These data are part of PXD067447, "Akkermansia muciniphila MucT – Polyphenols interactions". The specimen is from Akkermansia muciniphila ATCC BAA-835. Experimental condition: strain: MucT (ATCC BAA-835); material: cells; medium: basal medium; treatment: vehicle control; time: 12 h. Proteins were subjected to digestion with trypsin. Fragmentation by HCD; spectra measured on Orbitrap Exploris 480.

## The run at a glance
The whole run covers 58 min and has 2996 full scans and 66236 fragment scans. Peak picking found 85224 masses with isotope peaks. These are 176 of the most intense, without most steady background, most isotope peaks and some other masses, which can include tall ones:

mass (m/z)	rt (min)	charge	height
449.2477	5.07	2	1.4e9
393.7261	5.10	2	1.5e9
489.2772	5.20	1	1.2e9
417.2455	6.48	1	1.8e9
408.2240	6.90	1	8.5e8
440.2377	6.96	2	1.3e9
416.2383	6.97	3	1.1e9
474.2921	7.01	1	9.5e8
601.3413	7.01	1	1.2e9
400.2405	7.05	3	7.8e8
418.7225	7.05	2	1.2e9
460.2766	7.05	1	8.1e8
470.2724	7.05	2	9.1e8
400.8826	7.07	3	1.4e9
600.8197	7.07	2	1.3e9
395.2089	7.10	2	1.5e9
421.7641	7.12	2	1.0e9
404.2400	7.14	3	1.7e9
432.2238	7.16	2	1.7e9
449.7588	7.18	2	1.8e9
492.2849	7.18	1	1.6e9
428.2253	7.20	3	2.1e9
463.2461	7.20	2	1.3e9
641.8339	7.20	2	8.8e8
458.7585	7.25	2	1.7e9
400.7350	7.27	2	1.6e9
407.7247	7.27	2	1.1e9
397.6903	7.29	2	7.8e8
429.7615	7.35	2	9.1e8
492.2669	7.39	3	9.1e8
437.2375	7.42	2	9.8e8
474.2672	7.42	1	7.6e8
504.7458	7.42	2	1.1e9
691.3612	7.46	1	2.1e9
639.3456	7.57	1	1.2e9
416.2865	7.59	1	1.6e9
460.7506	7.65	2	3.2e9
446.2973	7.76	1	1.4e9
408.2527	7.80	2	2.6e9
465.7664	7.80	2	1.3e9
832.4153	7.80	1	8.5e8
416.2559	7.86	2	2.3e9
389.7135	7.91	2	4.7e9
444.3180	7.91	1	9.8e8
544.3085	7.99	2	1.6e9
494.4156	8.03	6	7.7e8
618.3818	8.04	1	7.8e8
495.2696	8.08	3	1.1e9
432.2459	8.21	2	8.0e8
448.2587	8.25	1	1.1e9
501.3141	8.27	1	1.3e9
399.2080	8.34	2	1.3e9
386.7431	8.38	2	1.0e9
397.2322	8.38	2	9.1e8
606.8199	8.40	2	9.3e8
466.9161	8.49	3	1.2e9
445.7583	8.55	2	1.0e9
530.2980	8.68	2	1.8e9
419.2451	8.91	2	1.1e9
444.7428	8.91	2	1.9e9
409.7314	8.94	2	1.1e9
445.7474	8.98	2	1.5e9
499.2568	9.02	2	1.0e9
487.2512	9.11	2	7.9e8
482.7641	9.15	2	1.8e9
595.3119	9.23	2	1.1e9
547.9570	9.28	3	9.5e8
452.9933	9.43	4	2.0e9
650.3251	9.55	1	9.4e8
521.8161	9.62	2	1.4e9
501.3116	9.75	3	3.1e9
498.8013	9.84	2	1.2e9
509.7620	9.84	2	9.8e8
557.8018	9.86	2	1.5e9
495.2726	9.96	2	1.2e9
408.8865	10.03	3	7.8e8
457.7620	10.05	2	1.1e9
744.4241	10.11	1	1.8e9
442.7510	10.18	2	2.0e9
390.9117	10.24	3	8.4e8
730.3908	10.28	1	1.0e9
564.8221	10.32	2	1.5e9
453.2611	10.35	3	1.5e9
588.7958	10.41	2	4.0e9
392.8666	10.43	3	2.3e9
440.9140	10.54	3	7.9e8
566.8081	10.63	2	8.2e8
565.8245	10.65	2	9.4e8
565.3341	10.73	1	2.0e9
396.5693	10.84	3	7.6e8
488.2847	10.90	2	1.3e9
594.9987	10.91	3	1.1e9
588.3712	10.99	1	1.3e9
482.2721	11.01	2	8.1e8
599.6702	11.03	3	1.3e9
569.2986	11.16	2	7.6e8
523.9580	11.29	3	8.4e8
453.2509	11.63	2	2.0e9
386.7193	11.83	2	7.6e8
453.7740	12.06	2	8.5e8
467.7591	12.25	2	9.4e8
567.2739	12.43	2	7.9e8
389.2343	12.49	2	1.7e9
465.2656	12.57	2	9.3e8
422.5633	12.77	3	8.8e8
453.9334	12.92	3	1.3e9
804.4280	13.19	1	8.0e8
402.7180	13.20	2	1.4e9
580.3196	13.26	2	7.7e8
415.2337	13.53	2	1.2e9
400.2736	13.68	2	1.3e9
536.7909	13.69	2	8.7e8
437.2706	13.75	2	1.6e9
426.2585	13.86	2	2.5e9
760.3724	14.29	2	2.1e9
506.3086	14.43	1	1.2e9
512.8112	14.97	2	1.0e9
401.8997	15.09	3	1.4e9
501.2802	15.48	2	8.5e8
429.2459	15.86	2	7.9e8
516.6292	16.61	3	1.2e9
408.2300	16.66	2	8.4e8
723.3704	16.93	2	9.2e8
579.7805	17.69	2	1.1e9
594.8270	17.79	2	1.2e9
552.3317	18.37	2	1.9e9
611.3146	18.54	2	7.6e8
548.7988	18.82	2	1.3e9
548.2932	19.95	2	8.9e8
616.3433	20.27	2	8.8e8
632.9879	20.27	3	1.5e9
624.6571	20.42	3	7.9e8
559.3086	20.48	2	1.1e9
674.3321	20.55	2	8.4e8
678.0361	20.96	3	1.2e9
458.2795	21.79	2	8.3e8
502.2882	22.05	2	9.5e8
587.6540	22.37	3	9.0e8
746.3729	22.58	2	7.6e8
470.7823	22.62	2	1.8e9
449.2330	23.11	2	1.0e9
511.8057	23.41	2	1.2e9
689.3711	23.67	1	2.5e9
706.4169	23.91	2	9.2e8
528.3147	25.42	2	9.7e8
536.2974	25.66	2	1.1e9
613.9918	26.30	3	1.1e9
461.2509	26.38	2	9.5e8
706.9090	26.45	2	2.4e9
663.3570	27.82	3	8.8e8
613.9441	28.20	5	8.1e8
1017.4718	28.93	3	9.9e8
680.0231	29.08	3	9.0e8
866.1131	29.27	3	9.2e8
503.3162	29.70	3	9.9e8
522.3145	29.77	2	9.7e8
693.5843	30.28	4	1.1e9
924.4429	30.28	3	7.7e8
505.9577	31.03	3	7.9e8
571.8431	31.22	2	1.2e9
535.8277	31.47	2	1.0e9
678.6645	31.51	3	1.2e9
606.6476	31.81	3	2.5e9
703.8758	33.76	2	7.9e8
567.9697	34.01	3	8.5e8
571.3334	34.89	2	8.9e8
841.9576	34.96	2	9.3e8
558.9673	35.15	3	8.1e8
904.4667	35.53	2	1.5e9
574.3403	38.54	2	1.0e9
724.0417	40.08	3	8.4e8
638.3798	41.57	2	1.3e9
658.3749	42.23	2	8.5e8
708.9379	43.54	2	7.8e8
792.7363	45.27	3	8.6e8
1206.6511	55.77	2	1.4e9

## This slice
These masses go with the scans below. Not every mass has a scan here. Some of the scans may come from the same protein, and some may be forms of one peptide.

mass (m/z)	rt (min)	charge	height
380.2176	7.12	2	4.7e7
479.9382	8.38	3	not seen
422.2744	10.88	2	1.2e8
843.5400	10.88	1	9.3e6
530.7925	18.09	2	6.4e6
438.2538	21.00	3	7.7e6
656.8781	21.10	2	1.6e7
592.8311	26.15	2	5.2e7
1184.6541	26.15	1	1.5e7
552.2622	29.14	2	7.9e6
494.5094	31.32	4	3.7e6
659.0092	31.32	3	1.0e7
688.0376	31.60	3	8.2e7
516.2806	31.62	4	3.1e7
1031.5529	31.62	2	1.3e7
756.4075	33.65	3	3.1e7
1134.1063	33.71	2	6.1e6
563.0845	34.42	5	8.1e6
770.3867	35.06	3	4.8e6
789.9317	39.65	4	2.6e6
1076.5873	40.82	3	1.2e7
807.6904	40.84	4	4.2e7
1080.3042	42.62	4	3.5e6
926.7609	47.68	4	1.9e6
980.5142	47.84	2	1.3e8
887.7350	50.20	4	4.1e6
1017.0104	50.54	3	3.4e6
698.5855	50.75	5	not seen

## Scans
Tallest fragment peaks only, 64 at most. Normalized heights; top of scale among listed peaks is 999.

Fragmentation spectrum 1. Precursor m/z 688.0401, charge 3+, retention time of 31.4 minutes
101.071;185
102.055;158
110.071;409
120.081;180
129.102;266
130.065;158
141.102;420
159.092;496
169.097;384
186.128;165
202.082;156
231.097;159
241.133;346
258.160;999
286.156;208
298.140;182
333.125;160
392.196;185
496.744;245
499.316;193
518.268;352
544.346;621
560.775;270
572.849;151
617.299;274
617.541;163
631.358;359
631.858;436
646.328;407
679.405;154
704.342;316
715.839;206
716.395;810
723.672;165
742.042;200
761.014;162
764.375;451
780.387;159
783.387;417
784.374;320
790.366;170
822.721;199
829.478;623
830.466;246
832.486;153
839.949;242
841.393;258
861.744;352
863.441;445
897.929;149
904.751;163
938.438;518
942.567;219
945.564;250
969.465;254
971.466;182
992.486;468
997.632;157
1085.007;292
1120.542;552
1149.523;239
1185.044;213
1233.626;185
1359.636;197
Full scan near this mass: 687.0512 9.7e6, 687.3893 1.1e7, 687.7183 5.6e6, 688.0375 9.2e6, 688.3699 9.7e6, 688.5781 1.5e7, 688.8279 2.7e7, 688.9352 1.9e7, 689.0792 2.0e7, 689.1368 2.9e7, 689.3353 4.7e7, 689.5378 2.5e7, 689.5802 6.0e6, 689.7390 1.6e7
Identified fragments: y5 at 544.35; y7 +GD at 716.40; y8 +L at 829.48; y9 +L at 942.57; b6 at 764.38; b7 +V at 863.44; b8 +E at 992.49; b8^2 at 496.74; b9 +Q at 1120.54; b9^2 at 560.78; b10 +L at 1233.63; y1-18 at 129.10; internal PAE at 298.14; immonium Q at 101.07; immonium E at 102.06; immonium F at 120.08
Suggested sequence: YFRPAEVEQLLGDPTKAK
Conf.: good, 90%
Probable co-eluting peptide: WVPAEGDTTINHAGWFWHQGQASR/4 at m/z 688.58, with b2 at 286.16; y5 at 518.27; y6 at 646.33; y7 at 783.39; y8 at 969.47; y11 at 1359.64

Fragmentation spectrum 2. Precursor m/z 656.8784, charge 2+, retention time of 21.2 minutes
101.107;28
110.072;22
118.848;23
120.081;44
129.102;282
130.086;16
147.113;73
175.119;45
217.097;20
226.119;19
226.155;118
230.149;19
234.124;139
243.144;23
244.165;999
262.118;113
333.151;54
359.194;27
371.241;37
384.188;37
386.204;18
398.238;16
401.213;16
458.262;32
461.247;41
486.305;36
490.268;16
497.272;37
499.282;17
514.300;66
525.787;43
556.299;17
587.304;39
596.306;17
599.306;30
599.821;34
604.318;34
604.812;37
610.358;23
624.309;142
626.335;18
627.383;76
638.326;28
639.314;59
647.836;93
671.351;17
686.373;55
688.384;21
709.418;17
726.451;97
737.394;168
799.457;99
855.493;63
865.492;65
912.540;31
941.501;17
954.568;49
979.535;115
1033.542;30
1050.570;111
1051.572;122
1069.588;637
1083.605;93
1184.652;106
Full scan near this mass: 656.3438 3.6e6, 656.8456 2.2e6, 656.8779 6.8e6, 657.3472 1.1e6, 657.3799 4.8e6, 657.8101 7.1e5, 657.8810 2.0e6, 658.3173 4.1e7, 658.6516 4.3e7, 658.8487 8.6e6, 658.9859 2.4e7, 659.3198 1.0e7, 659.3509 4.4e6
Identified fragments: y1 +K at 147.11; y2 +P at 244.17; y3 +D at 359.19; y4 +V at 458.26; y5 +E at 587.30; y6 +V at 686.37; y7 +L at 799.46; y8 +I at 912.54; y10 +GN at 1083.61; y11 +T at 1184.65; b2 +KT at 230.15; b4 +GN at 401.21; b5 +I at 514.30; b6 +L at 627.38; b7 +V at 726.45; b8 +E at 855.49; b9 +V at 954.57; b10 +D at 1069.59; y1-18 at 129.10; y1-17 at 130.09; y2-18 at 226.16; b4-17 at 384.19; b5-17 at 497.27; b6-17 at 610.36; b7-17 at 709.42; b10-18 at 1051.57; a1 at 101.11; a5 at 486.31; internal TGNI at 386.20; internal GNIL at 398.24
Suggested sequence: KTGNILVEVDPK
Conf.: firm, 99%
Probable co-eluting peptide: NFANKLYNATR/2 at m/z 656.34, with y1 at 175.12; b2 at 262.12; y4 at 461.25; y5 at 624.31; y6 at 737.39; y7 at 865.49; y8 at 979.54; y9 at 1050.57

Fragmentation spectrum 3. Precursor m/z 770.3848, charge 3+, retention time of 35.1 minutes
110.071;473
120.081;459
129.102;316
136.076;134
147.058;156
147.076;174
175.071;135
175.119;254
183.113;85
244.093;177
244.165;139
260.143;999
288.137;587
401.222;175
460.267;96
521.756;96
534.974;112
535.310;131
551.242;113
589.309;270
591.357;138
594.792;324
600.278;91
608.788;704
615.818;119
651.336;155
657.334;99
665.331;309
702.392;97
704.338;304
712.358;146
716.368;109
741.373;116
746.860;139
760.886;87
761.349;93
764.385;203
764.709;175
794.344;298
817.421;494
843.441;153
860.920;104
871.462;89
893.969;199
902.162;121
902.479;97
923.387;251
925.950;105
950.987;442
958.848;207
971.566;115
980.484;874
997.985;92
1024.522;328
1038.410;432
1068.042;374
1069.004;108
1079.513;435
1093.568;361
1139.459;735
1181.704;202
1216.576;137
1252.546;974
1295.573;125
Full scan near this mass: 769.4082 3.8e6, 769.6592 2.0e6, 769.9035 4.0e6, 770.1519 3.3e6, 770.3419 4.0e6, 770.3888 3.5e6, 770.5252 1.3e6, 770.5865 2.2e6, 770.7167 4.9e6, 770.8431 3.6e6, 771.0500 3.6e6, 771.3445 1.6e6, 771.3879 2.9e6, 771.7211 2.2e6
Identified fragments: y1 +R at 175.12; y3 +WV at 460.27; y4 +E at 589.31; y5 +D at 704.34; y6 +L at 817.42; y7 +Y at 980.48; y8 +L at 1093.57; y9^2 +H at 615.82; y13^2 at 843.44; y14^2 +T at 893.97; y15^2 +N at 950.99; y16^2 +F at 1024.52; y17^2 +S at 1068.04; y17^3 at 712.36; y18^3 +S at 741.37; b2 +SS at 175.07; b10 at 1079.51; b11 +H at 1216.58; b11^2 at 608.79; b12^2 +L at 665.33; b13^2 +Y at 746.86; b15^2 +LD at 860.92; b3-18 at 244.09; b11-17^2 at 600.28; a2 at 147.08; precursor-18^3 at 764.39; precursor-17^3 at 764.71; immonium H at 110.07; immonium F at 120.08; immonium Y at 136.08
Suggested sequence: SSSFNTGRIEHLYLDEWVR
Conf.: firm, 99%

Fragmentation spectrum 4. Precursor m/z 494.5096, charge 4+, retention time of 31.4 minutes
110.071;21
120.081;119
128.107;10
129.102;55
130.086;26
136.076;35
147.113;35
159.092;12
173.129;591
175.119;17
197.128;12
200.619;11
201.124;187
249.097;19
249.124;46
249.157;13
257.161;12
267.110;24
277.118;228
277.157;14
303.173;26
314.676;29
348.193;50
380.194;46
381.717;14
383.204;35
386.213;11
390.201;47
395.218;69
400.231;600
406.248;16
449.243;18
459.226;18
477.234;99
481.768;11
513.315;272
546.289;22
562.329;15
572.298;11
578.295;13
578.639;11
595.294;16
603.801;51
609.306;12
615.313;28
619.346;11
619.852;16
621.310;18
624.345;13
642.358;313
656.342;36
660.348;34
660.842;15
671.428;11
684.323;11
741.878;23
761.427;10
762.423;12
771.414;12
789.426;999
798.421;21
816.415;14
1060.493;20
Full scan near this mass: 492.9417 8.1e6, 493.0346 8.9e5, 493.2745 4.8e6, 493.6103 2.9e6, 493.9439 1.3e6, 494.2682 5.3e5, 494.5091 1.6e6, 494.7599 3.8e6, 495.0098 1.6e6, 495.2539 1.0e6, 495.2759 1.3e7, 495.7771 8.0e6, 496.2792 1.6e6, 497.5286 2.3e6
Identified fragments: y1 +K at 147.11; y3 +MK at 406.25; y7^2 at 481.77; y8^2 +E at 546.29; y9^2 +D at 603.80; y10^2 +L at 660.35; y11^2 +Y at 741.88; y12^2 +L at 798.42; y13^3 +H at 578.30; y14^3 +E at 621.31; b3 +IEH at 380.19; b5 +LY at 656.34; y1-18 at 129.10; y1-17 at 130.09; y9-17^2 at 595.29; y12-18^2 at 789.43; immonium H at 110.07; immonium Y at 136.08; immonium W at 159.09
Suggested sequence: IEHLYLDEWVRDMKK
Conf.: firm, 99%
Probable co-eluting peptide: SIFEIPGAR/2 at m/z 495.28, with y1 at 175.12; b2 at 201.12; b3 at 348.19; y4 at 400.23; b4 at 477.23; y5 at 513.32; y6 at 642.36

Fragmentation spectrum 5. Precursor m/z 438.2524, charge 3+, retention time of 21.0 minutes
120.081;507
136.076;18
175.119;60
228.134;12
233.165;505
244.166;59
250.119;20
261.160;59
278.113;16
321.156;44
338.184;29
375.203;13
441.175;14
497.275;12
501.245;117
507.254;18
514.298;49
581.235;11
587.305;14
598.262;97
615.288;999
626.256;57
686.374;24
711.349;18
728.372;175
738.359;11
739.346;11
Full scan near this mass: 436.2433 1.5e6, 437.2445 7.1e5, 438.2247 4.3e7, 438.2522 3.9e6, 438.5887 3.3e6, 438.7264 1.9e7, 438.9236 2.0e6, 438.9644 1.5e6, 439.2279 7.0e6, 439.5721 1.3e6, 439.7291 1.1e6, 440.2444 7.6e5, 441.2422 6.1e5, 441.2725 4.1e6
The same neutral mass as scan 2, at another charge and at about the same time. The peaks in common include scan 2's b5, y2, y5 and y6.
Identified fragments: y2 +PK at 244.17; y5 +EVD at 587.31; y6 +V at 686.37; b5 at 514.30; b5-17 at 497.28
Suggested sequence: KTGNILVEVDPK
Conf.: good, 90%

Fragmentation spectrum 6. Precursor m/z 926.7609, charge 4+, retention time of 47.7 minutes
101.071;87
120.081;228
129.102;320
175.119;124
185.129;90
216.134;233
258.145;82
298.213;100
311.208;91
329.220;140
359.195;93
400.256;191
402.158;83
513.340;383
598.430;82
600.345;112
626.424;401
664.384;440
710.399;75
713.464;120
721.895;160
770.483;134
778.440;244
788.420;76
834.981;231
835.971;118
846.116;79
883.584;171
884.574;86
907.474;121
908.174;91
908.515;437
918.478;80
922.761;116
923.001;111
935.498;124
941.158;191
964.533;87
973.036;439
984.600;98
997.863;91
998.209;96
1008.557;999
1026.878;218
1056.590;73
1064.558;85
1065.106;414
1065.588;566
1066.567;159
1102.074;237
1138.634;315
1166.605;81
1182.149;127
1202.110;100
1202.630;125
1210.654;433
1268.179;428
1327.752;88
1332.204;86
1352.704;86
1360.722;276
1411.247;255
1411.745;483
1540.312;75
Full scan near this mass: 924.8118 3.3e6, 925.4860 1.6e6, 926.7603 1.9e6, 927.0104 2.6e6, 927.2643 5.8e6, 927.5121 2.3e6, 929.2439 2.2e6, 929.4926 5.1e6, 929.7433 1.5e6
Identified fragments: y1 +R at 175.12; y10^2 at 600.35; y11 +K at 1327.75; y11^2 at 664.38; y12^2 +D at 721.90; y13^2 +I at 778.44; y14^2 +L at 834.98; y15^2 +F at 908.52; y16^2 +E at 973.04; y17^2 +A at 1008.56; y18^2 +L at 1065.11; y18^3 at 710.40; y19^2 +F at 1138.63; y20^2 +S at 1182.15; y21^2 +G at 1210.65; y22^2 +D at 1268.18; y23^2 +Q at 1332.20; y24^2 +G at 1360.72; y24^3 at 907.47; y25^2 +T at 1411.25; y25^3 at 941.16; y27^3 +GI at 997.86; y28^3 +S at 1026.88; y29^3 +I at 1064.56; b2 +SK at 216.13; b3 +I at 329.22; b4 +A at 400.26; b5 +L at 513.34; b6 +I at 626.42; b7 +S at 713.46; b8 +G at 770.48; b10 +IT at 984.60; b16^2 at 788.42; y16-17^2 at 964.53; y18-17^2 at 1056.59; b3-18 at 311.21; b15-17 at 1411.75; b17-18^2 at 835.97; b21-17^2 at 1066.57; a6 at 598.43; internal IA at 185.13; internal ISG at 258.15; internal IAL at 298.21; internal SGIT at 359.20; immonium Q at 101.07; immonium F at 120.08
Suggested sequence: SKIALISGITGQDGSFLAEFLIDKGYEVHGILRR
Conf.: firm, 99%

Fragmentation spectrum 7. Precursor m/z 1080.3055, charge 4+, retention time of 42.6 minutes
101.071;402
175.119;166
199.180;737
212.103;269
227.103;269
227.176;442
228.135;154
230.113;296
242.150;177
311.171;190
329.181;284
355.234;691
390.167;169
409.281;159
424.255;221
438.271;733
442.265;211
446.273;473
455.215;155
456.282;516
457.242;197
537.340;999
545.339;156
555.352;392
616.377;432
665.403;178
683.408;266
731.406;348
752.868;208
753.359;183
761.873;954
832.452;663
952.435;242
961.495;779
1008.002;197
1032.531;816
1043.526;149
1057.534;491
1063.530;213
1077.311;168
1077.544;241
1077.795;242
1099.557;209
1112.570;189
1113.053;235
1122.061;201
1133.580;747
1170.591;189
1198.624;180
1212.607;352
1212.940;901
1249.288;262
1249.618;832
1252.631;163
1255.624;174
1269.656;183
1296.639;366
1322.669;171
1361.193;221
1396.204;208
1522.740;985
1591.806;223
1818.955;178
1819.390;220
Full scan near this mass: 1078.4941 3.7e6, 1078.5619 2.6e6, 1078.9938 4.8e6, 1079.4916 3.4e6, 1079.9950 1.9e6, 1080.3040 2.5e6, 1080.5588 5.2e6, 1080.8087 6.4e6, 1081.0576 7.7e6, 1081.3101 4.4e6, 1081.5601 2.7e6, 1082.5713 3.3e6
Identified fragments: y1 +R at 175.12; y4 +GTL at 446.27; y5 +V at 545.34; y6 +A at 616.38; y7 +D at 731.41; y8 +T at 832.45; y9 +E at 961.50; y10 +A at 1032.53; y11 +T at 1133.58; y12 +Y at 1296.64; y14 +PE at 1522.74; y14^2 at 761.87; y20^2 at 1099.56; y26^2 at 1396.20; y33^3 at 1212.61; b2 +II at 227.18; b3 +Q at 355.23; b4 +T at 456.28; b5 +V at 555.35; b6 +Q at 683.41; y14-18^2 at 752.87; y14-17^2 at 753.36; y23-17^2 at 1252.63; b4-18 at 438.27; b5-18 at 537.34; b6-18 at 665.40; a2 at 199.18; internal QT-18 at 212.10; internal PE at 227.10; internal VQ at 228.14; internal QT at 230.11; internal IQ at 242.15; internal QTV-18 at 311.17; internal QTV at 329.18; internal PEY at 390.17; internal IQTV at 442.27; internal PDEI at 455.22; internal QTVQ at 457.24; immonium Q at 101.07; y33^3 M+1 at 1212.94
Suggested sequence: IIQTVQPDEIYNLAAQSHVKVSFDVPEYTAETDAVGTLR
Conf.: good, 90%

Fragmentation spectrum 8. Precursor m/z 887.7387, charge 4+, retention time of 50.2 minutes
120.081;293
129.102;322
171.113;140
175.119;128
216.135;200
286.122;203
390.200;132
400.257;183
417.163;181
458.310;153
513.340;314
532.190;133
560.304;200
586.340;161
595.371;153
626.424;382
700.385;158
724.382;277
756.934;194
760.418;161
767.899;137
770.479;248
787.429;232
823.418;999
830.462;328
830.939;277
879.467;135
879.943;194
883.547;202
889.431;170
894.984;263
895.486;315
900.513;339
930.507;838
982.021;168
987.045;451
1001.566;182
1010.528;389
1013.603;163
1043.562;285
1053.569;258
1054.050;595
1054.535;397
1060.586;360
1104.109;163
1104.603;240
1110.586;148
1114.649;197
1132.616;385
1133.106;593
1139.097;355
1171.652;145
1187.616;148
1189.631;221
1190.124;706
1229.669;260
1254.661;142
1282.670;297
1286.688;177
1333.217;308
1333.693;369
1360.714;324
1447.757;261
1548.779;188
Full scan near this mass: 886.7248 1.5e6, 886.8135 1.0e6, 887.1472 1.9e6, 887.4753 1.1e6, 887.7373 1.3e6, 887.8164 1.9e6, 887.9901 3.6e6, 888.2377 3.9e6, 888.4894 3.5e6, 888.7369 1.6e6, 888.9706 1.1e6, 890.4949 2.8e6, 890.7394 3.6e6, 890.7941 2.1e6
Against scan 6, the neutral mass is about 156.09 Da lighter. Shared peaks include that scan's b2, b4, b5, b6, b8 and y1. Moved by the same mass, divided by the ion's charge: scan 6's y11 to 1171.65 (y10 here), y11^2 to 586.34 (y10^2 here), y13^2 to 700.39 (y12^2 here), y14^2 to 756.93 (y13^2 here), y15^2 to 830.46 (y14^2 here).
Identified fragments: y1 +R at 175.12; y4 +GIL at 458.31; y5 +H at 595.37; y9 at 1043.56; y10 +K at 1171.65; y10^2 at 586.34; y11 +D at 1286.69; y12^2 +I at 700.39; y13^2 +L at 756.93; y14^2 +F at 830.46; y15^2 +E at 894.98; y16^2 +A at 930.51; y17^2 +L at 987.05; y18^2 +F at 1060.59; y19^2 +S at 1104.11; y20^2 +G at 1132.62; y21^2 +D at 1190.12; y23^2 +GQ at 1282.67; b2 +SK at 216.14; b4 +IA at 400.26; b5 +L at 513.34; b6 +I at 626.42; b8 +SG at 770.48; internal GI at 171.11; immonium F at 120.08; y15^2 M+1 at 895.49; y19^2 M+1 at 1104.60
Suggested sequence: SKIALISGITGQDGSFLAEFLIDKGYEVHGILR
Conf.: firm, 99%

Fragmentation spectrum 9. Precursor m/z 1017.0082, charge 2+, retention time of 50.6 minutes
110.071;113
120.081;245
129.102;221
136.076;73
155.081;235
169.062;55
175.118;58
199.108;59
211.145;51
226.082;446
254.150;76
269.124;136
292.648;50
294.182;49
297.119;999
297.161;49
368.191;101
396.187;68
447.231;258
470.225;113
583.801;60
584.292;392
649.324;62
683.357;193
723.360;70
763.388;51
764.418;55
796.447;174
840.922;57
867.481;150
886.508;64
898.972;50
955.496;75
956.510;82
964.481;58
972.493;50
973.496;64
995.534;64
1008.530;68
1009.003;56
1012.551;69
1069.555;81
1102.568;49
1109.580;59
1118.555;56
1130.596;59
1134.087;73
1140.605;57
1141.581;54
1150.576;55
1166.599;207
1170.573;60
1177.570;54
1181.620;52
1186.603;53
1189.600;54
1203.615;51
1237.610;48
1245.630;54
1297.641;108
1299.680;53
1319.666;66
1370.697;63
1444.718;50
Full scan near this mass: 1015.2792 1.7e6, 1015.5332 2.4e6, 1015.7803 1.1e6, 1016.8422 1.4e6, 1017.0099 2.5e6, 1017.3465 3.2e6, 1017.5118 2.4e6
Identified fragments: no ion series assigned
Suggested sequence: not identified

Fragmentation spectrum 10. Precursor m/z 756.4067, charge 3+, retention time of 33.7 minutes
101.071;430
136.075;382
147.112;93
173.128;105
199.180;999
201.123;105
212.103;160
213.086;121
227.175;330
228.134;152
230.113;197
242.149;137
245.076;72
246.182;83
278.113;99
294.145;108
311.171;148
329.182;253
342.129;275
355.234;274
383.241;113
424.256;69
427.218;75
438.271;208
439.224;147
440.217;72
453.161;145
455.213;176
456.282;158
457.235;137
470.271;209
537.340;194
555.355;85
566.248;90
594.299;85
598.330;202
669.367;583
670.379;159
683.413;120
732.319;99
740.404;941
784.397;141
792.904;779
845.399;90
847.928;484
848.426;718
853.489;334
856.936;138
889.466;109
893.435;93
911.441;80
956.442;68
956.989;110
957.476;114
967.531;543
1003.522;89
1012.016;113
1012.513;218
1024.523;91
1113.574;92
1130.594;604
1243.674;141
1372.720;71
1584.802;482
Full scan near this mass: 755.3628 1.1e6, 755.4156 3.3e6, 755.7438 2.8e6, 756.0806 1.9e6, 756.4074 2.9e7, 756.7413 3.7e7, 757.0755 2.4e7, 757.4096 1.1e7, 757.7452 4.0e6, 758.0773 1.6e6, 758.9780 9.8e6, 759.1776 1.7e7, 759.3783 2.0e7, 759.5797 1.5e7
Against scan 7, this peptide measures about 2050.99 Da lighter. Shared peaks include that scan's b2, b3, b4, b5 and b6.
Identified fragments: y1 +K at 147.11; y2 +V at 246.18; y3 +H at 383.24; y4 +S at 470.27; y5 +Q at 598.33; y6 +A at 669.37; y7 +A at 740.40; y8 +L at 853.49; y9 +N at 967.53; y10 +Y at 1130.59; y11 +I at 1243.67; y12 +E at 1372.72; y14 +PD at 1584.80; y14^2 at 792.90; y15^2 +Q at 856.94; y17^2 +TV at 956.99; b2 +II at 227.18; b3 +Q at 355.23; b4 +T at 456.28; b5 +V at 555.36; b6 +Q at 683.41; b9 +PDE at 1024.52; y10-17 at 1113.57; y14-17^2 at 784.40; y15-18^2 at 847.93; y15-17^2 at 848.43; y18-18^2 at 1012.02; y18-17^2 at 1012.51; b4-18 at 438.27; b5-18 at 537.34; a2 at 199.18; internal TV-28 at 173.13; internal TV at 201.12; internal QT-18 at 212.10; internal PD at 213.09; internal VQ at 228.13; internal QT at 230.11; internal IQ at 242.15; internal DE at 245.08; internal YN at 278.11; internal QTV-18 at 311.17; internal QTV at 329.18; internal PDE at 342.13; internal VQPD at 440.22; internal PDEI at 455.21; internal PDEIYN at 732.32; immonium Q at 101.07; immonium Y at 136.08
Suggested sequence: IIQTVQPDEIYNLAAQSHVK
Conf.: firm, 99%

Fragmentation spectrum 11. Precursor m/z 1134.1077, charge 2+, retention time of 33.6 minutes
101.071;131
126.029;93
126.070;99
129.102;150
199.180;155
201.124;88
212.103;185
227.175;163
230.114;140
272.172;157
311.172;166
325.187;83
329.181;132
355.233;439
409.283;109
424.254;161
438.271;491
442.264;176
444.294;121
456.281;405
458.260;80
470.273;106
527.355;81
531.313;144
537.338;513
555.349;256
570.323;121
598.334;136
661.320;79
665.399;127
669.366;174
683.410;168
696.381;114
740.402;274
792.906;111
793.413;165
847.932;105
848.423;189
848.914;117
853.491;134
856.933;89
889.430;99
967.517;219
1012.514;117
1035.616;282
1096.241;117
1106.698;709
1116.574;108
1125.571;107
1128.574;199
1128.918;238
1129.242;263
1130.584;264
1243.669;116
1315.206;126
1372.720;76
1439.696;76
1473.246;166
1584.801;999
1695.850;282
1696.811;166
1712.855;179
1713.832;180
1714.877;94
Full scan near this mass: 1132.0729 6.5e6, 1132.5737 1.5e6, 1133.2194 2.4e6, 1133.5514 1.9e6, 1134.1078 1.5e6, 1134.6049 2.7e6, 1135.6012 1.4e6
The same neutral mass as scan 10, in a different charge state and at about the same time. The peaks in common include that scan's y8, y9, y10, y11, y12, y14, y14^2 and y15^2.
Identified fragments: y4 at 470.27; y5 +Q at 598.33; y6 +A at 669.37; y7 +A at 740.40; y8 +L at 853.49; y9 +N at 967.52; y10 +Y at 1130.58; y11 +I at 1243.67; y12 +E at 1372.72; y14 +PD at 1584.80; y14^2 at 792.91; y15 +Q at 1712.86; y15^2 at 856.93; b2 +II at 227.18; b3 +Q at 355.23; b4 +T at 456.28; b5 +V at 555.35; b6 +Q at 683.41; y1-18 at 129.10; y15-17 at 1695.85; y15-18^2 at 847.93; y15-17^2 at 848.42; y18-17^2 at 1012.51; b4-18 at 438.27; b5-18 at 537.34; b6-18 at 665.40; a2 at 199.18; a5 at 527.36; internal TV at 201.12; internal QT-18 at 212.10; internal QT at 230.11; internal QTV-18 at 311.17; internal VQP at 325.19; internal QTV at 329.18; internal IQTV at 442.26; immonium Q at 101.07; y14^2 M+1 at 793.41
Suggested sequence: IIQTVQPDEIYNLAAQSHVK
Conf.: firm, 99%

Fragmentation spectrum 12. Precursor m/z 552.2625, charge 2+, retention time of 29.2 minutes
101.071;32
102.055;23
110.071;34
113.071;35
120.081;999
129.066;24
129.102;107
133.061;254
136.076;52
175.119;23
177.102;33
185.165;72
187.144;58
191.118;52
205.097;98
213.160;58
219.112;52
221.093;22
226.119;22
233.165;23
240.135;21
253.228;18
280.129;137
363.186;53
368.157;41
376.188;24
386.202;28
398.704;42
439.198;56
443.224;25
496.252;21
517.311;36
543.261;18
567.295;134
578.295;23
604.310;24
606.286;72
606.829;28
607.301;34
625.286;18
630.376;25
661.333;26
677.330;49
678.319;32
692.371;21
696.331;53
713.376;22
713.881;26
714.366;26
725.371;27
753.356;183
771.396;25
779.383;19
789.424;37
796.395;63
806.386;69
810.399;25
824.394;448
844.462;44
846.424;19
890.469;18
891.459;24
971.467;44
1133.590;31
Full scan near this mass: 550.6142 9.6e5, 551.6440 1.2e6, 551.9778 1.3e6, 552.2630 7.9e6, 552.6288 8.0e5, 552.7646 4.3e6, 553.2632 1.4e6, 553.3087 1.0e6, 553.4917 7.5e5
Identified fragments: b4 at 496.25; b5 +A at 567.30; y1-18 at 129.10; b2-18 at 240.14; precursor-18^2 at 543.26; immonium E at 102.06; immonium H at 110.07
Suggested sequence: KETHAGDSMK
Conf.: tentative, 60%

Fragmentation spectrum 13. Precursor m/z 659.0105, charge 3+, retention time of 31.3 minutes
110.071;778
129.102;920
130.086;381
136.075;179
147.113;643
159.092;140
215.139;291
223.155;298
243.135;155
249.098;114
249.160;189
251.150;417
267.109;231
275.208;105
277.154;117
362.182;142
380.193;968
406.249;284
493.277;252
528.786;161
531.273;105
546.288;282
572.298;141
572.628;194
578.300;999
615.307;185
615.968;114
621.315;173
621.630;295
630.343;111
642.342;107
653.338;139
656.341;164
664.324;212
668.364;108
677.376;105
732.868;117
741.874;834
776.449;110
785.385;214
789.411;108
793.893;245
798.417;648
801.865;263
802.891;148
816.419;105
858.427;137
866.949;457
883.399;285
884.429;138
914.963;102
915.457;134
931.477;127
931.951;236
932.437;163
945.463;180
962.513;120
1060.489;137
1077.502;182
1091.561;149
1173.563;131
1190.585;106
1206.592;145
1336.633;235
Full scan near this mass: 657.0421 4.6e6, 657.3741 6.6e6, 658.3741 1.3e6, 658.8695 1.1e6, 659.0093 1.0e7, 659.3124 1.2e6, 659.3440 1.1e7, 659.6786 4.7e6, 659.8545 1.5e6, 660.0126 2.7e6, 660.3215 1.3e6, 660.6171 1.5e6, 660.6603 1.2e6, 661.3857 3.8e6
The same neutral mass as scan 4, at another charge and at about the same time. Recurring here: scan 4's b5, y1, y3, y8^2, y11^2, y12^2, y13^3 and y14^3.
Identified fragments: y1 +K at 147.11; y2 +K at 275.21; y3 +M at 406.25; y5 +RD at 677.38; y6 +V at 776.45; y8 +EW at 1091.56; y8^2 at 546.29; y9 +D at 1206.59; y11^2 +YL at 741.87; y12^2 +L at 798.42; y13^2 +H at 866.95; y13^3 at 578.30; y14^2 +E at 931.48; y14^3 at 621.32; b2 +IE at 243.14; b3 +H at 380.19; b4 +L at 493.28; b5 +Y at 656.34; b12^2 at 785.39; b14^2 +MK at 914.96; y1-18 at 129.10; y1-17 at 130.09; y11-18^2 at 732.87; y12-18^2 at 789.41; y13-17^2 at 858.43; b3-18 at 362.18; a2 at 215.14; precursor-17^3 at 653.34; internal HL-28 at 223.16; internal EH-18 at 249.10; internal LY-28 at 249.16; internal HL at 251.15; internal EH at 267.11; internal LY at 277.15; internal RDMK at 531.27; immonium H at 110.07; immonium Y at 136.08; immonium W at 159.09; b14^2 M+1 at 915.46
Suggested sequence: IEHLYLDEWVRDMKK
Conf.: firm, 99%

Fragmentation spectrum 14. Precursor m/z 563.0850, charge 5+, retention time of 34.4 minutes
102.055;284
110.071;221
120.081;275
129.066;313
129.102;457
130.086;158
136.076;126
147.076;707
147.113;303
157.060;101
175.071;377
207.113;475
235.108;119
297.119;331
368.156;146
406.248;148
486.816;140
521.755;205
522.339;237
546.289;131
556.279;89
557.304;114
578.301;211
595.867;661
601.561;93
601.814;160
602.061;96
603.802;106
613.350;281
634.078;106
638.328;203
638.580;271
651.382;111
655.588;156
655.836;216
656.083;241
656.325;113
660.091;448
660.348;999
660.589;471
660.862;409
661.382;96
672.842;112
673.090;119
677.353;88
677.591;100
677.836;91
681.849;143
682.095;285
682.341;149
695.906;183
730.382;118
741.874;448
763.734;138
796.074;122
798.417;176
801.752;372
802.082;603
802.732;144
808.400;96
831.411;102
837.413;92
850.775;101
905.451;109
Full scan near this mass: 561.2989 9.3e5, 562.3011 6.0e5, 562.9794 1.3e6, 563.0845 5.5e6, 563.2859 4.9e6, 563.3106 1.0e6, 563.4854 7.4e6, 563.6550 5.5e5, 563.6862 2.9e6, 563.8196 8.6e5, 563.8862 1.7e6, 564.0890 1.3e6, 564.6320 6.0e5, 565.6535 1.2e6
Compared with scan 13, the neutral mass is about 836.38 Da heavier. The peaks in common include that scan's y1, y3, y8^2, y11^2, y12^2 and y13^3.
Identified fragments: y1 +K at 147.11; y3 +MK at 406.25; y8^2 at 546.29; y9^2 +D at 603.80; y10^2 +L at 660.35; y11^2 +Y at 741.87; y12^2 +L at 798.42; y13^3 +H at 578.30; y18^3 at 763.73; y19^3 +N at 801.75; y20^3 +F at 850.78; b2 +SS at 175.07; b20^3 at 802.73; y1-18 at 129.10; y1-17 at 130.09; b2-18 at 157.06; b12-18^2 at 656.33; a2 at 147.08; immonium E at 102.06; immonium H at 110.07; immonium F at 120.08; immonium Y at 136.08; y19^3 M+1 at 802.08
Suggested sequence: SSSFNTGRIEHLYLDEWVRDMKK
Conf.: firm, 99%

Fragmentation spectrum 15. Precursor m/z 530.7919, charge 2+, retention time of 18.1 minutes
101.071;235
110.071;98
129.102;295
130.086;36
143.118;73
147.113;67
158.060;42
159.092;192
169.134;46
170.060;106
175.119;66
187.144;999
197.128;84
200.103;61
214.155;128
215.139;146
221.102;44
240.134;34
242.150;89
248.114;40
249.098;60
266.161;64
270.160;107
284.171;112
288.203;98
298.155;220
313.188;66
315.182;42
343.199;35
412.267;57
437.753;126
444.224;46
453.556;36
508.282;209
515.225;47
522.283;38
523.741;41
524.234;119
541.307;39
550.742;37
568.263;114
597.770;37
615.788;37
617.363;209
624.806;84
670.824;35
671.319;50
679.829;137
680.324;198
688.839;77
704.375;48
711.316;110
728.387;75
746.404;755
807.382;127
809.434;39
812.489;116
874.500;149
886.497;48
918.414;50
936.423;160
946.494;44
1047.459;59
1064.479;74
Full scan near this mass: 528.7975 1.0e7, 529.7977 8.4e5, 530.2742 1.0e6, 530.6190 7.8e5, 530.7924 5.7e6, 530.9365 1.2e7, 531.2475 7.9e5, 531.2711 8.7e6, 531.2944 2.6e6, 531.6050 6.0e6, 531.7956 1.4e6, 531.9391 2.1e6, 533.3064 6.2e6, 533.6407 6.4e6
Identified fragments: y1 +R at 175.12; y2 +L at 288.20; y5 +TVE at 617.36; y6 +E at 746.40; y7 +K at 874.50; y7^2 at 437.75; b2 +WK at 315.18; b3 +E at 444.22; y6-18 at 728.39; b2-17 at 298.16; precursor-17^2 at 522.28; immonium W at 159.09
Suggested sequence: WKETVELR
Conf.: firm, 99%
Probable co-eluting peptide: TLQLAQECYEKHK/3 at m/z 530.94, with y1 at 147.11; b2 at 215.14; y2 at 284.17; b3 at 343.20; y3 at 412.27; y4 at 541.31; y5 at 704.38; y6 at 807.38; y7 at 936.42; y8 at 1064.48

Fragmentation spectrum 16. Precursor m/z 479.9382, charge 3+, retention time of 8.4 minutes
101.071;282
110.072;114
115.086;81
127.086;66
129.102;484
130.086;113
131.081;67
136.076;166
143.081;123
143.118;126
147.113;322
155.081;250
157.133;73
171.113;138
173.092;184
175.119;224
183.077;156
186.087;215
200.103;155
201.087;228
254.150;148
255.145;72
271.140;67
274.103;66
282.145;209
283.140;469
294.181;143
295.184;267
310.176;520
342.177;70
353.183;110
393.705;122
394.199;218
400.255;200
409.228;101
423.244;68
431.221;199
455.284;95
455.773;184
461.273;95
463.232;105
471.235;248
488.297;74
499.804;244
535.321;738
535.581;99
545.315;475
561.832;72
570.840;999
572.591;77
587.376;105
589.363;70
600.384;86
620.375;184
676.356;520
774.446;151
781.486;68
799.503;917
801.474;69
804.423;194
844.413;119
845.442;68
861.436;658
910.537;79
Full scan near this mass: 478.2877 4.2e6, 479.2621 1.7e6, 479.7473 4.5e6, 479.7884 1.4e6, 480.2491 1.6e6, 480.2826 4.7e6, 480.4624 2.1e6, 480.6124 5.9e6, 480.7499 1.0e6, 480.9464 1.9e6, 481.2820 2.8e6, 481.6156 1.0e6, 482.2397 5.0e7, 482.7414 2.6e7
Identified fragments: no ion series assigned
Suggested sequence: unknown

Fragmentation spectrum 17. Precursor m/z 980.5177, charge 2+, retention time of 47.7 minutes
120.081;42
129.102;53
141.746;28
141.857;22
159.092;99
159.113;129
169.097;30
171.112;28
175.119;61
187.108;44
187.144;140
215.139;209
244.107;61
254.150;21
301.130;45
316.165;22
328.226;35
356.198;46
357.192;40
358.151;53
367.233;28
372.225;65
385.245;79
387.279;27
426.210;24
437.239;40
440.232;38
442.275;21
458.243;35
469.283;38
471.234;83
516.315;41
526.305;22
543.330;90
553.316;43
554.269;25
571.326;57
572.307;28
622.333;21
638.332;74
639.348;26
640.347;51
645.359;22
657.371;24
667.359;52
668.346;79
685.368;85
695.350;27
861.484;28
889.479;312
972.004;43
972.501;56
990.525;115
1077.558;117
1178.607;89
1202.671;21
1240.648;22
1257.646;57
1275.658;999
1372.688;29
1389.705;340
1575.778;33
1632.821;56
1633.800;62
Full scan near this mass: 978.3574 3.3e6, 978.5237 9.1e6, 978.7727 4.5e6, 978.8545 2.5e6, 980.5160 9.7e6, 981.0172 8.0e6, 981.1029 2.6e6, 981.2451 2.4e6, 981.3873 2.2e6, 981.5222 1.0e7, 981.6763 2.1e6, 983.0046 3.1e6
Identified fragments: y1 +R at 175.12; y4 +ELV at 516.32; y5 +E at 645.36; y7 +PF at 889.48; y8 +T at 990.53; y9 +S at 1077.56; y10 +T at 1178.61; y11 +P at 1275.66; y11^2 at 638.33; y12 +N at 1389.71; y12^2 at 695.35; y13 +W at 1575.78; y14 +G at 1632.82; b2 +TL at 215.14; b3 +L at 328.23; b4 +G at 385.25; b5 +W at 571.33; b6 +N at 685.37; y11-18 at 1257.65; y12-17 at 1372.69; b4-18 at 367.23; b5-18 at 553.32; b6-18 at 667.36; b6-17 at 668.35; a2 at 187.14; a5 at 543.33; a6 at 657.37; precursor-17^2 at 972.00; internal LG at 171.11; internal GW at 244.11; internal WN at 301.13; internal LGW at 357.19; internal GWN at 358.15; internal LGWN at 471.23; immonium F at 120.08; immonium W at 159.09; precursor-17^2 M+1 at 972.50
Suggested sequence: TLLGWNPTSTPFEELVR
Conf.: firm, 99%

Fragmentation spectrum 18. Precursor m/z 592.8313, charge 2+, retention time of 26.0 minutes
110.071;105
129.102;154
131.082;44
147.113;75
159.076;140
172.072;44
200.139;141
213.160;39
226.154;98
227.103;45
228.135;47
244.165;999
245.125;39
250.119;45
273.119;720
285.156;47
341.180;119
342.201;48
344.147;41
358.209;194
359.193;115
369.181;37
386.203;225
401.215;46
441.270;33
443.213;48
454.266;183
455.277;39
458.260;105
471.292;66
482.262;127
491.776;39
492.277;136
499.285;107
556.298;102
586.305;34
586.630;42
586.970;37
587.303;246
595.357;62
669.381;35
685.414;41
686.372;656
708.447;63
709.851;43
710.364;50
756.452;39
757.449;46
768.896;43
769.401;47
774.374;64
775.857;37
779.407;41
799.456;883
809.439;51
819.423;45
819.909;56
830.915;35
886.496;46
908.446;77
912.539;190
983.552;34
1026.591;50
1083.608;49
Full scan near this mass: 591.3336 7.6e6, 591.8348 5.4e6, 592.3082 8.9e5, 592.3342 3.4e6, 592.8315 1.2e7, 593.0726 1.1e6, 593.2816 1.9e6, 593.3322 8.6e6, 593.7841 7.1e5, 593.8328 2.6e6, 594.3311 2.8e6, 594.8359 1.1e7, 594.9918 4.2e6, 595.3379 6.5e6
Relative to scan 5, this peptide measures about 128.09 Da lighter. The peaks in common include that scan's y2, y5 and y6. Moved by the same mass: scan 5's b5 to 386.20 (b4 here).
Identified fragments: y1 +K at 147.11; y2 +P at 244.17; y3 +D at 359.19; y4 +V at 458.26; y5 +E at 587.30; y6 +V at 686.37; y7 +L at 799.46; y8 +I at 912.54; y9 +N at 1026.59; y10 +G at 1083.61; b2 +TG at 159.08; b3 +N at 273.12; b4 +I at 386.20; b5 +L at 499.29; y1-18 at 129.10; y2-18 at 226.15; y3-18 at 341.18; b4-17 at 369.18; b5-17 at 482.26; b8-17 at 809.44; a2 at 131.08; a3 at 245.13; a4 at 358.21; a5 at 471.29; internal GN at 172.07; internal NI-28 at 200.14; internal LV at 213.16; internal NI at 228.14; internal GNI at 285.16; internal LVE at 342.20; internal EVD at 344.15; internal LVEV at 441.27; internal VEVD at 443.21
Suggested sequence: TGNILVEVDPK
Conf.: firm, 99%

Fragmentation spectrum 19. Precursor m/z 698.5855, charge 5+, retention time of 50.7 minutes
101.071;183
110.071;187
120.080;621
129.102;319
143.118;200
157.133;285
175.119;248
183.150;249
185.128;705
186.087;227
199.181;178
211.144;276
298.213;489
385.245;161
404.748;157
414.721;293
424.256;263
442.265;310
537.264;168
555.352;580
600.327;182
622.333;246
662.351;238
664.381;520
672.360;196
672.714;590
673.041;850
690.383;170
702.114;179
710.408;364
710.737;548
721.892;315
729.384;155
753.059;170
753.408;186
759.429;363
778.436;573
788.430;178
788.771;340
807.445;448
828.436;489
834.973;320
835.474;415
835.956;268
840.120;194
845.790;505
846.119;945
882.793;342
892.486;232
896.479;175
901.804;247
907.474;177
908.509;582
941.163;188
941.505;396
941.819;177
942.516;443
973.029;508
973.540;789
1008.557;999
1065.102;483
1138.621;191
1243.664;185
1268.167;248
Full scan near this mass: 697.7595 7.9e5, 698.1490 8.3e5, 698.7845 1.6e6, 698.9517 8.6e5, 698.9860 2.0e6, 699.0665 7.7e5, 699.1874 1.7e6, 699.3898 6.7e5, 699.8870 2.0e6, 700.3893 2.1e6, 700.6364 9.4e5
Relative to scan 6, this peptide measures about 215.12 Da lighter. Shared peaks include scan 6's y16^2, y17^2, y18^2, y18^3, y19^2, y22^2, y24^3 and y25^3. Shifted by that mass: scan 6's b4 to 185.13 (b2 here), b5 to 298.21 (b3 here), b8 to 555.35 (b6 here).
Identified fragments: y1 +R at 175.12; y10^2 at 600.33; y11^2 +K at 664.38; y12^2 +D at 721.89; y13^2 +I at 778.44; y14^2 +L at 834.97; y15^2 +F at 908.51; y16^2 +E at 973.03; y17^2 +A at 1008.56; y17^3 at 672.71; y18^2 +L at 1065.10; y18^3 at 710.41; y19^2 +F at 1138.62; y19^3 at 759.43; y20^3 +S at 788.43; y21^3 +G at 807.45; y22^2 +D at 1268.17; y22^3 at 845.79; y24^3 +GQ at 907.47; y25^3 +T at 941.16; b2 +IA at 185.13; b3 +L at 298.21; b6 +ISG at 555.35; a2 at 157.13; internal GQ at 186.09; internal ALIS at 385.25; immonium Q at 101.07; immonium H at 110.07; immonium F at 120.08; y18^3 M+1 at 710.74; y20^3 M+1 at 788.77; y14^2 M+1 at 835.47; y22^3 M+1 at 846.12; y25^3 M+1 at 941.51
Suggested sequence: IALISGITGQDGSFLAEFLIDKGYEVHGILRR
Conf.: firm, 99%

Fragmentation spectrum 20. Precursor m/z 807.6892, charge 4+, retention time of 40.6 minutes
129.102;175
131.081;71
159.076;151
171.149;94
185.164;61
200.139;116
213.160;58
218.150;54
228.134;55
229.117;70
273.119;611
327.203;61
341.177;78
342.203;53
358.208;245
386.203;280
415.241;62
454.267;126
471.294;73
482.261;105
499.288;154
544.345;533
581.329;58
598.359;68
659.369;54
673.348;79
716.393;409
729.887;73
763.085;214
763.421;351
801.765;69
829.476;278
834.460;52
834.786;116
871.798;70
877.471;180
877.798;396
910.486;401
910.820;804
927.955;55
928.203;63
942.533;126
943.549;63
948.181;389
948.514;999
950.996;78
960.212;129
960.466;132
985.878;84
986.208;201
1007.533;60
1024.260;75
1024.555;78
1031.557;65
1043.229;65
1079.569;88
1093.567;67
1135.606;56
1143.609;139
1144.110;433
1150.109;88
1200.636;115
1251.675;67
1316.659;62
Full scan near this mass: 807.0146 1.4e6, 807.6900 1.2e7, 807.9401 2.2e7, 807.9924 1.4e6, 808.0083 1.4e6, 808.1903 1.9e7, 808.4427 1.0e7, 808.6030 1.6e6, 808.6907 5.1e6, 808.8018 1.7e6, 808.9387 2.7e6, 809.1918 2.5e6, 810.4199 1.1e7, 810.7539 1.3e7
Against scan 1, the neutral mass is about 1165.63 Da heavier. The peaks in common include that scan's y5, y7 and y8. Moved by the same mass, divided by the ion's charge: that scan's b8^2 to 1079.57 (b19^2 here).
Identified fragments: y2 +AK at 218.15; y5 +PTK at 544.35; y6 +D at 659.37; y7 +G at 716.39; y8 +L at 829.48; y8^2 at 415.24; y18^2 at 1031.56; y20^3 +PK at 763.09; y22^3 +VD at 834.46; y23^3 +E at 877.47; y24^3 +V at 910.49; y25^3 +L at 948.18; y26^3 +I at 985.88; b2 +TG at 159.08; b3 +N at 273.12; b4 +I at 386.20; b5 +L at 499.29; b6 +V at 598.36; b19^2 at 1079.57; y1-18 at 129.10; y2-18 at 200.14; y20-17^2 at 1135.61; b5-17 at 482.26; b6-17 at 581.33; b13-18^2 at 729.89; a2 at 131.08; a4 at 358.21; a5 at 471.29; internal LV-28 at 185.16; internal LV at 213.16; internal NI at 228.13; internal VE at 229.12; internal PTK at 327.20; internal LVE at 342.20; y20^3 M+1 at 763.42; y22^3 M+1 at 834.79; y23^3 M+1 at 877.80; y24^3 M+1 at 910.82; y25^3 M+1 at 948.51; y26^3 M+1 at 986.21
Suggested sequence: TGNILVEVDPKYFRPAEVEQLLGDPTKAK
Conf.: firm, 99%

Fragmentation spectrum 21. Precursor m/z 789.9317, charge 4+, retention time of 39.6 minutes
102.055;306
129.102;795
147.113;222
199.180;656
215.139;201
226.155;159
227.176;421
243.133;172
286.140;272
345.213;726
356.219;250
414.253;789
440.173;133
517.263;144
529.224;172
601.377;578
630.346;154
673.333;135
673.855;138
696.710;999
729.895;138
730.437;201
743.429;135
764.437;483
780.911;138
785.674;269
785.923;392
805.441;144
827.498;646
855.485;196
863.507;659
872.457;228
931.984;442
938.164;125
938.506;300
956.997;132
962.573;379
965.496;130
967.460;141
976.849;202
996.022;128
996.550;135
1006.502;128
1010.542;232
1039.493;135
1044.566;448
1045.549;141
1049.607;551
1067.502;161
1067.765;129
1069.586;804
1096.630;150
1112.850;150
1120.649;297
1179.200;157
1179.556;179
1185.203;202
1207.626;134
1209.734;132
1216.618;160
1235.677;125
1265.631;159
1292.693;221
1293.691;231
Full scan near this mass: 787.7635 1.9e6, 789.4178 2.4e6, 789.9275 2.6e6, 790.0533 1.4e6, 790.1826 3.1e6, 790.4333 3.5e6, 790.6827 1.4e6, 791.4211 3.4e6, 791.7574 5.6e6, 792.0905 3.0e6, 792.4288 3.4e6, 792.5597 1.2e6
Relative to scan 2, this peptide measures about 1843.96 Da heavier. The peaks in common include that scan's b8, b10 and y1.
Identified fragments: y1 +K at 147.11; y3 +PT at 345.21; y5 +GD at 517.26; y6 +L at 630.35; y7 +L at 743.43; y16^2 at 931.98; y17^2 +K at 996.02; y18^2 +P at 1044.57; y18^3 at 696.71; b8 at 855.49; b10 +VD at 1069.59; b21^2 at 1207.63; b21^3 at 805.44; b25^3 at 938.16; y1-18 at 129.10; a8 at 827.50; precursor-17^4 at 785.67; immonium E at 102.06; precursor-17^4 M+1 at 785.92; b25^3 M+1 at 938.51
Suggested sequence: KTGNILVEVDPKYFRPAEVEQLLGDPTK
Conf.: good, 90%
Probable co-eluting peptide: GDLGDASVVYPLLMK/2 at m/z 789.42, with b3 at 286.14; b6 at 529.22; y5 at 601.38; y6 at 764.44; y7 at 863.51; y8 at 962.57; y9 at 1049.61; y10 at 1120.65; y11 at 1235.68; y12 at 1292.69

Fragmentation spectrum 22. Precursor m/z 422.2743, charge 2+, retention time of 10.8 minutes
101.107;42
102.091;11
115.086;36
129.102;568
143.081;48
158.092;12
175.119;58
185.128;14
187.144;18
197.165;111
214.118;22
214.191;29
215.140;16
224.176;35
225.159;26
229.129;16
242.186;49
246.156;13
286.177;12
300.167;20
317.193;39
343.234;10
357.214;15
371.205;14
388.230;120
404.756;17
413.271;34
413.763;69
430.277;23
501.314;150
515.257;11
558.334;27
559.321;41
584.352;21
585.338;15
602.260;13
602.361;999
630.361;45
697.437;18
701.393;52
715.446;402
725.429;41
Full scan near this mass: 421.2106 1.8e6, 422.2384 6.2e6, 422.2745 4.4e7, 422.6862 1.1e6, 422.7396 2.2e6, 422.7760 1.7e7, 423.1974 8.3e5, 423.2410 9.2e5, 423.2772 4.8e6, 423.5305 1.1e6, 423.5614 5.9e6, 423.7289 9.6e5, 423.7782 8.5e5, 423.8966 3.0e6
Identified fragments: y1 +R at 175.12; y2 +A at 246.16; y3 +A at 317.19; y4 +A at 388.23; y5 +L at 501.31; y6 +T at 602.36; y7 +I at 715.45; b2 +KI at 242.19; b3 +T at 343.23; y1-17 at 158.09; y2-17 at 229.13; y3-17 at 300.17; y4-17 at 371.21; y6-18 at 584.35; y6-17 at 585.34; y7-18 at 697.44; b2-18 at 224.18; b2-17 at 225.16; a1 at 101.11; a2 at 214.19; precursor-18^2 at 413.27; precursor-17^2 at 413.76; internal AA-28 at 115.09; internal AA at 143.08; internal LA at 185.13; internal IT-28 at 187.14; internal AAA at 214.12; internal IT at 215.14; internal TLA at 286.18; internal TLAA at 357.21
Suggested sequence: KITLAAAR
Conf.: firm, 99%

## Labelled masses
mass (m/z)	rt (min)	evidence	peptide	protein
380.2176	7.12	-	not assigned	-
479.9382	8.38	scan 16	not assigned	-
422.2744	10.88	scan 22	KITLAAAR	gmd
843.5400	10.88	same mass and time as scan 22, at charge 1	KITLAAAR	gmd
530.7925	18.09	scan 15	WKETVELR	Acyl-ACP thioesterase (B2UMI7)
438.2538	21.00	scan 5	KTGNILVEVDPK	gmd
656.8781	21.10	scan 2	KTGNILVEVDPK	gmd
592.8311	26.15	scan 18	TGNILVEVDPK	gmd
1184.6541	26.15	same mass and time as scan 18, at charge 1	TGNILVEVDPK	gmd
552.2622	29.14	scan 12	KETHAGDSMK (uncertain)	Acyl-ACP thioesterase (B2UMI7), if the peptide is right
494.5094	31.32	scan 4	IEHLYLDEWVRDMKK	gmd
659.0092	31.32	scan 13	IEHLYLDEWVRDMKK	gmd
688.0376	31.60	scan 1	YFRPAEVEQLLGDPTKAK	gmd
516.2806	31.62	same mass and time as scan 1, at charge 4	YFRPAEVEQLLGDPTKAK	gmd
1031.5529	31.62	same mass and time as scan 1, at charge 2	YFRPAEVEQLLGDPTKAK	gmd
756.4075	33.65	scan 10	IIQTVQPDEIYNLAAQSHVK	gmd
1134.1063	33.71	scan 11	IIQTVQPDEIYNLAAQSHVK	gmd
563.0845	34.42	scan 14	SSSFNTGRIEHLYLDEWVRDMKK	gmd
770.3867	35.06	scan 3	SSSFNTGRIEHLYLDEWVR	gmd
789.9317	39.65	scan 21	KTGNILVEVDPKYFRPAEVEQLLGDPTK	gmd
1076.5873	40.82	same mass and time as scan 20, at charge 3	TGNILVEVDPKYFRPAEVEQLLGDPTKAK	gmd
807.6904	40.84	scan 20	TGNILVEVDPKYFRPAEVEQLLGDPTKAK	gmd
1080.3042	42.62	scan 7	IIQTVQPDEIYNLAAQSHVKVSFDVPEYTAETDAVGTLR	gmd
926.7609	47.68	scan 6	SKIALISGITGQDGSFLAEFLIDKGYEVHGILRR	gmd
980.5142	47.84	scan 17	TLLGWNPTSTPFEELVR	gmd
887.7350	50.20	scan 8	SKIALISGITGQDGSFLAEFLIDKGYEVHGILR	gmd
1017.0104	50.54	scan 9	not assigned	-
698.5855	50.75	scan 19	IALISGITGQDGSFLAEFLIDKGYEVHGILRR	gmd

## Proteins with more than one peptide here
- Scans 1, 2, 3, 4, 5, 6, 7, 8, 10, 11, 13, 14, 17, 18, 19, 20, 21 and 22: 15 peptides of GDP-mannose 4,6-dehydratase (gmd, B2URI9). These scans cover residues 2-58, 78-116, 204-211 and 293-339 of its 355 residues.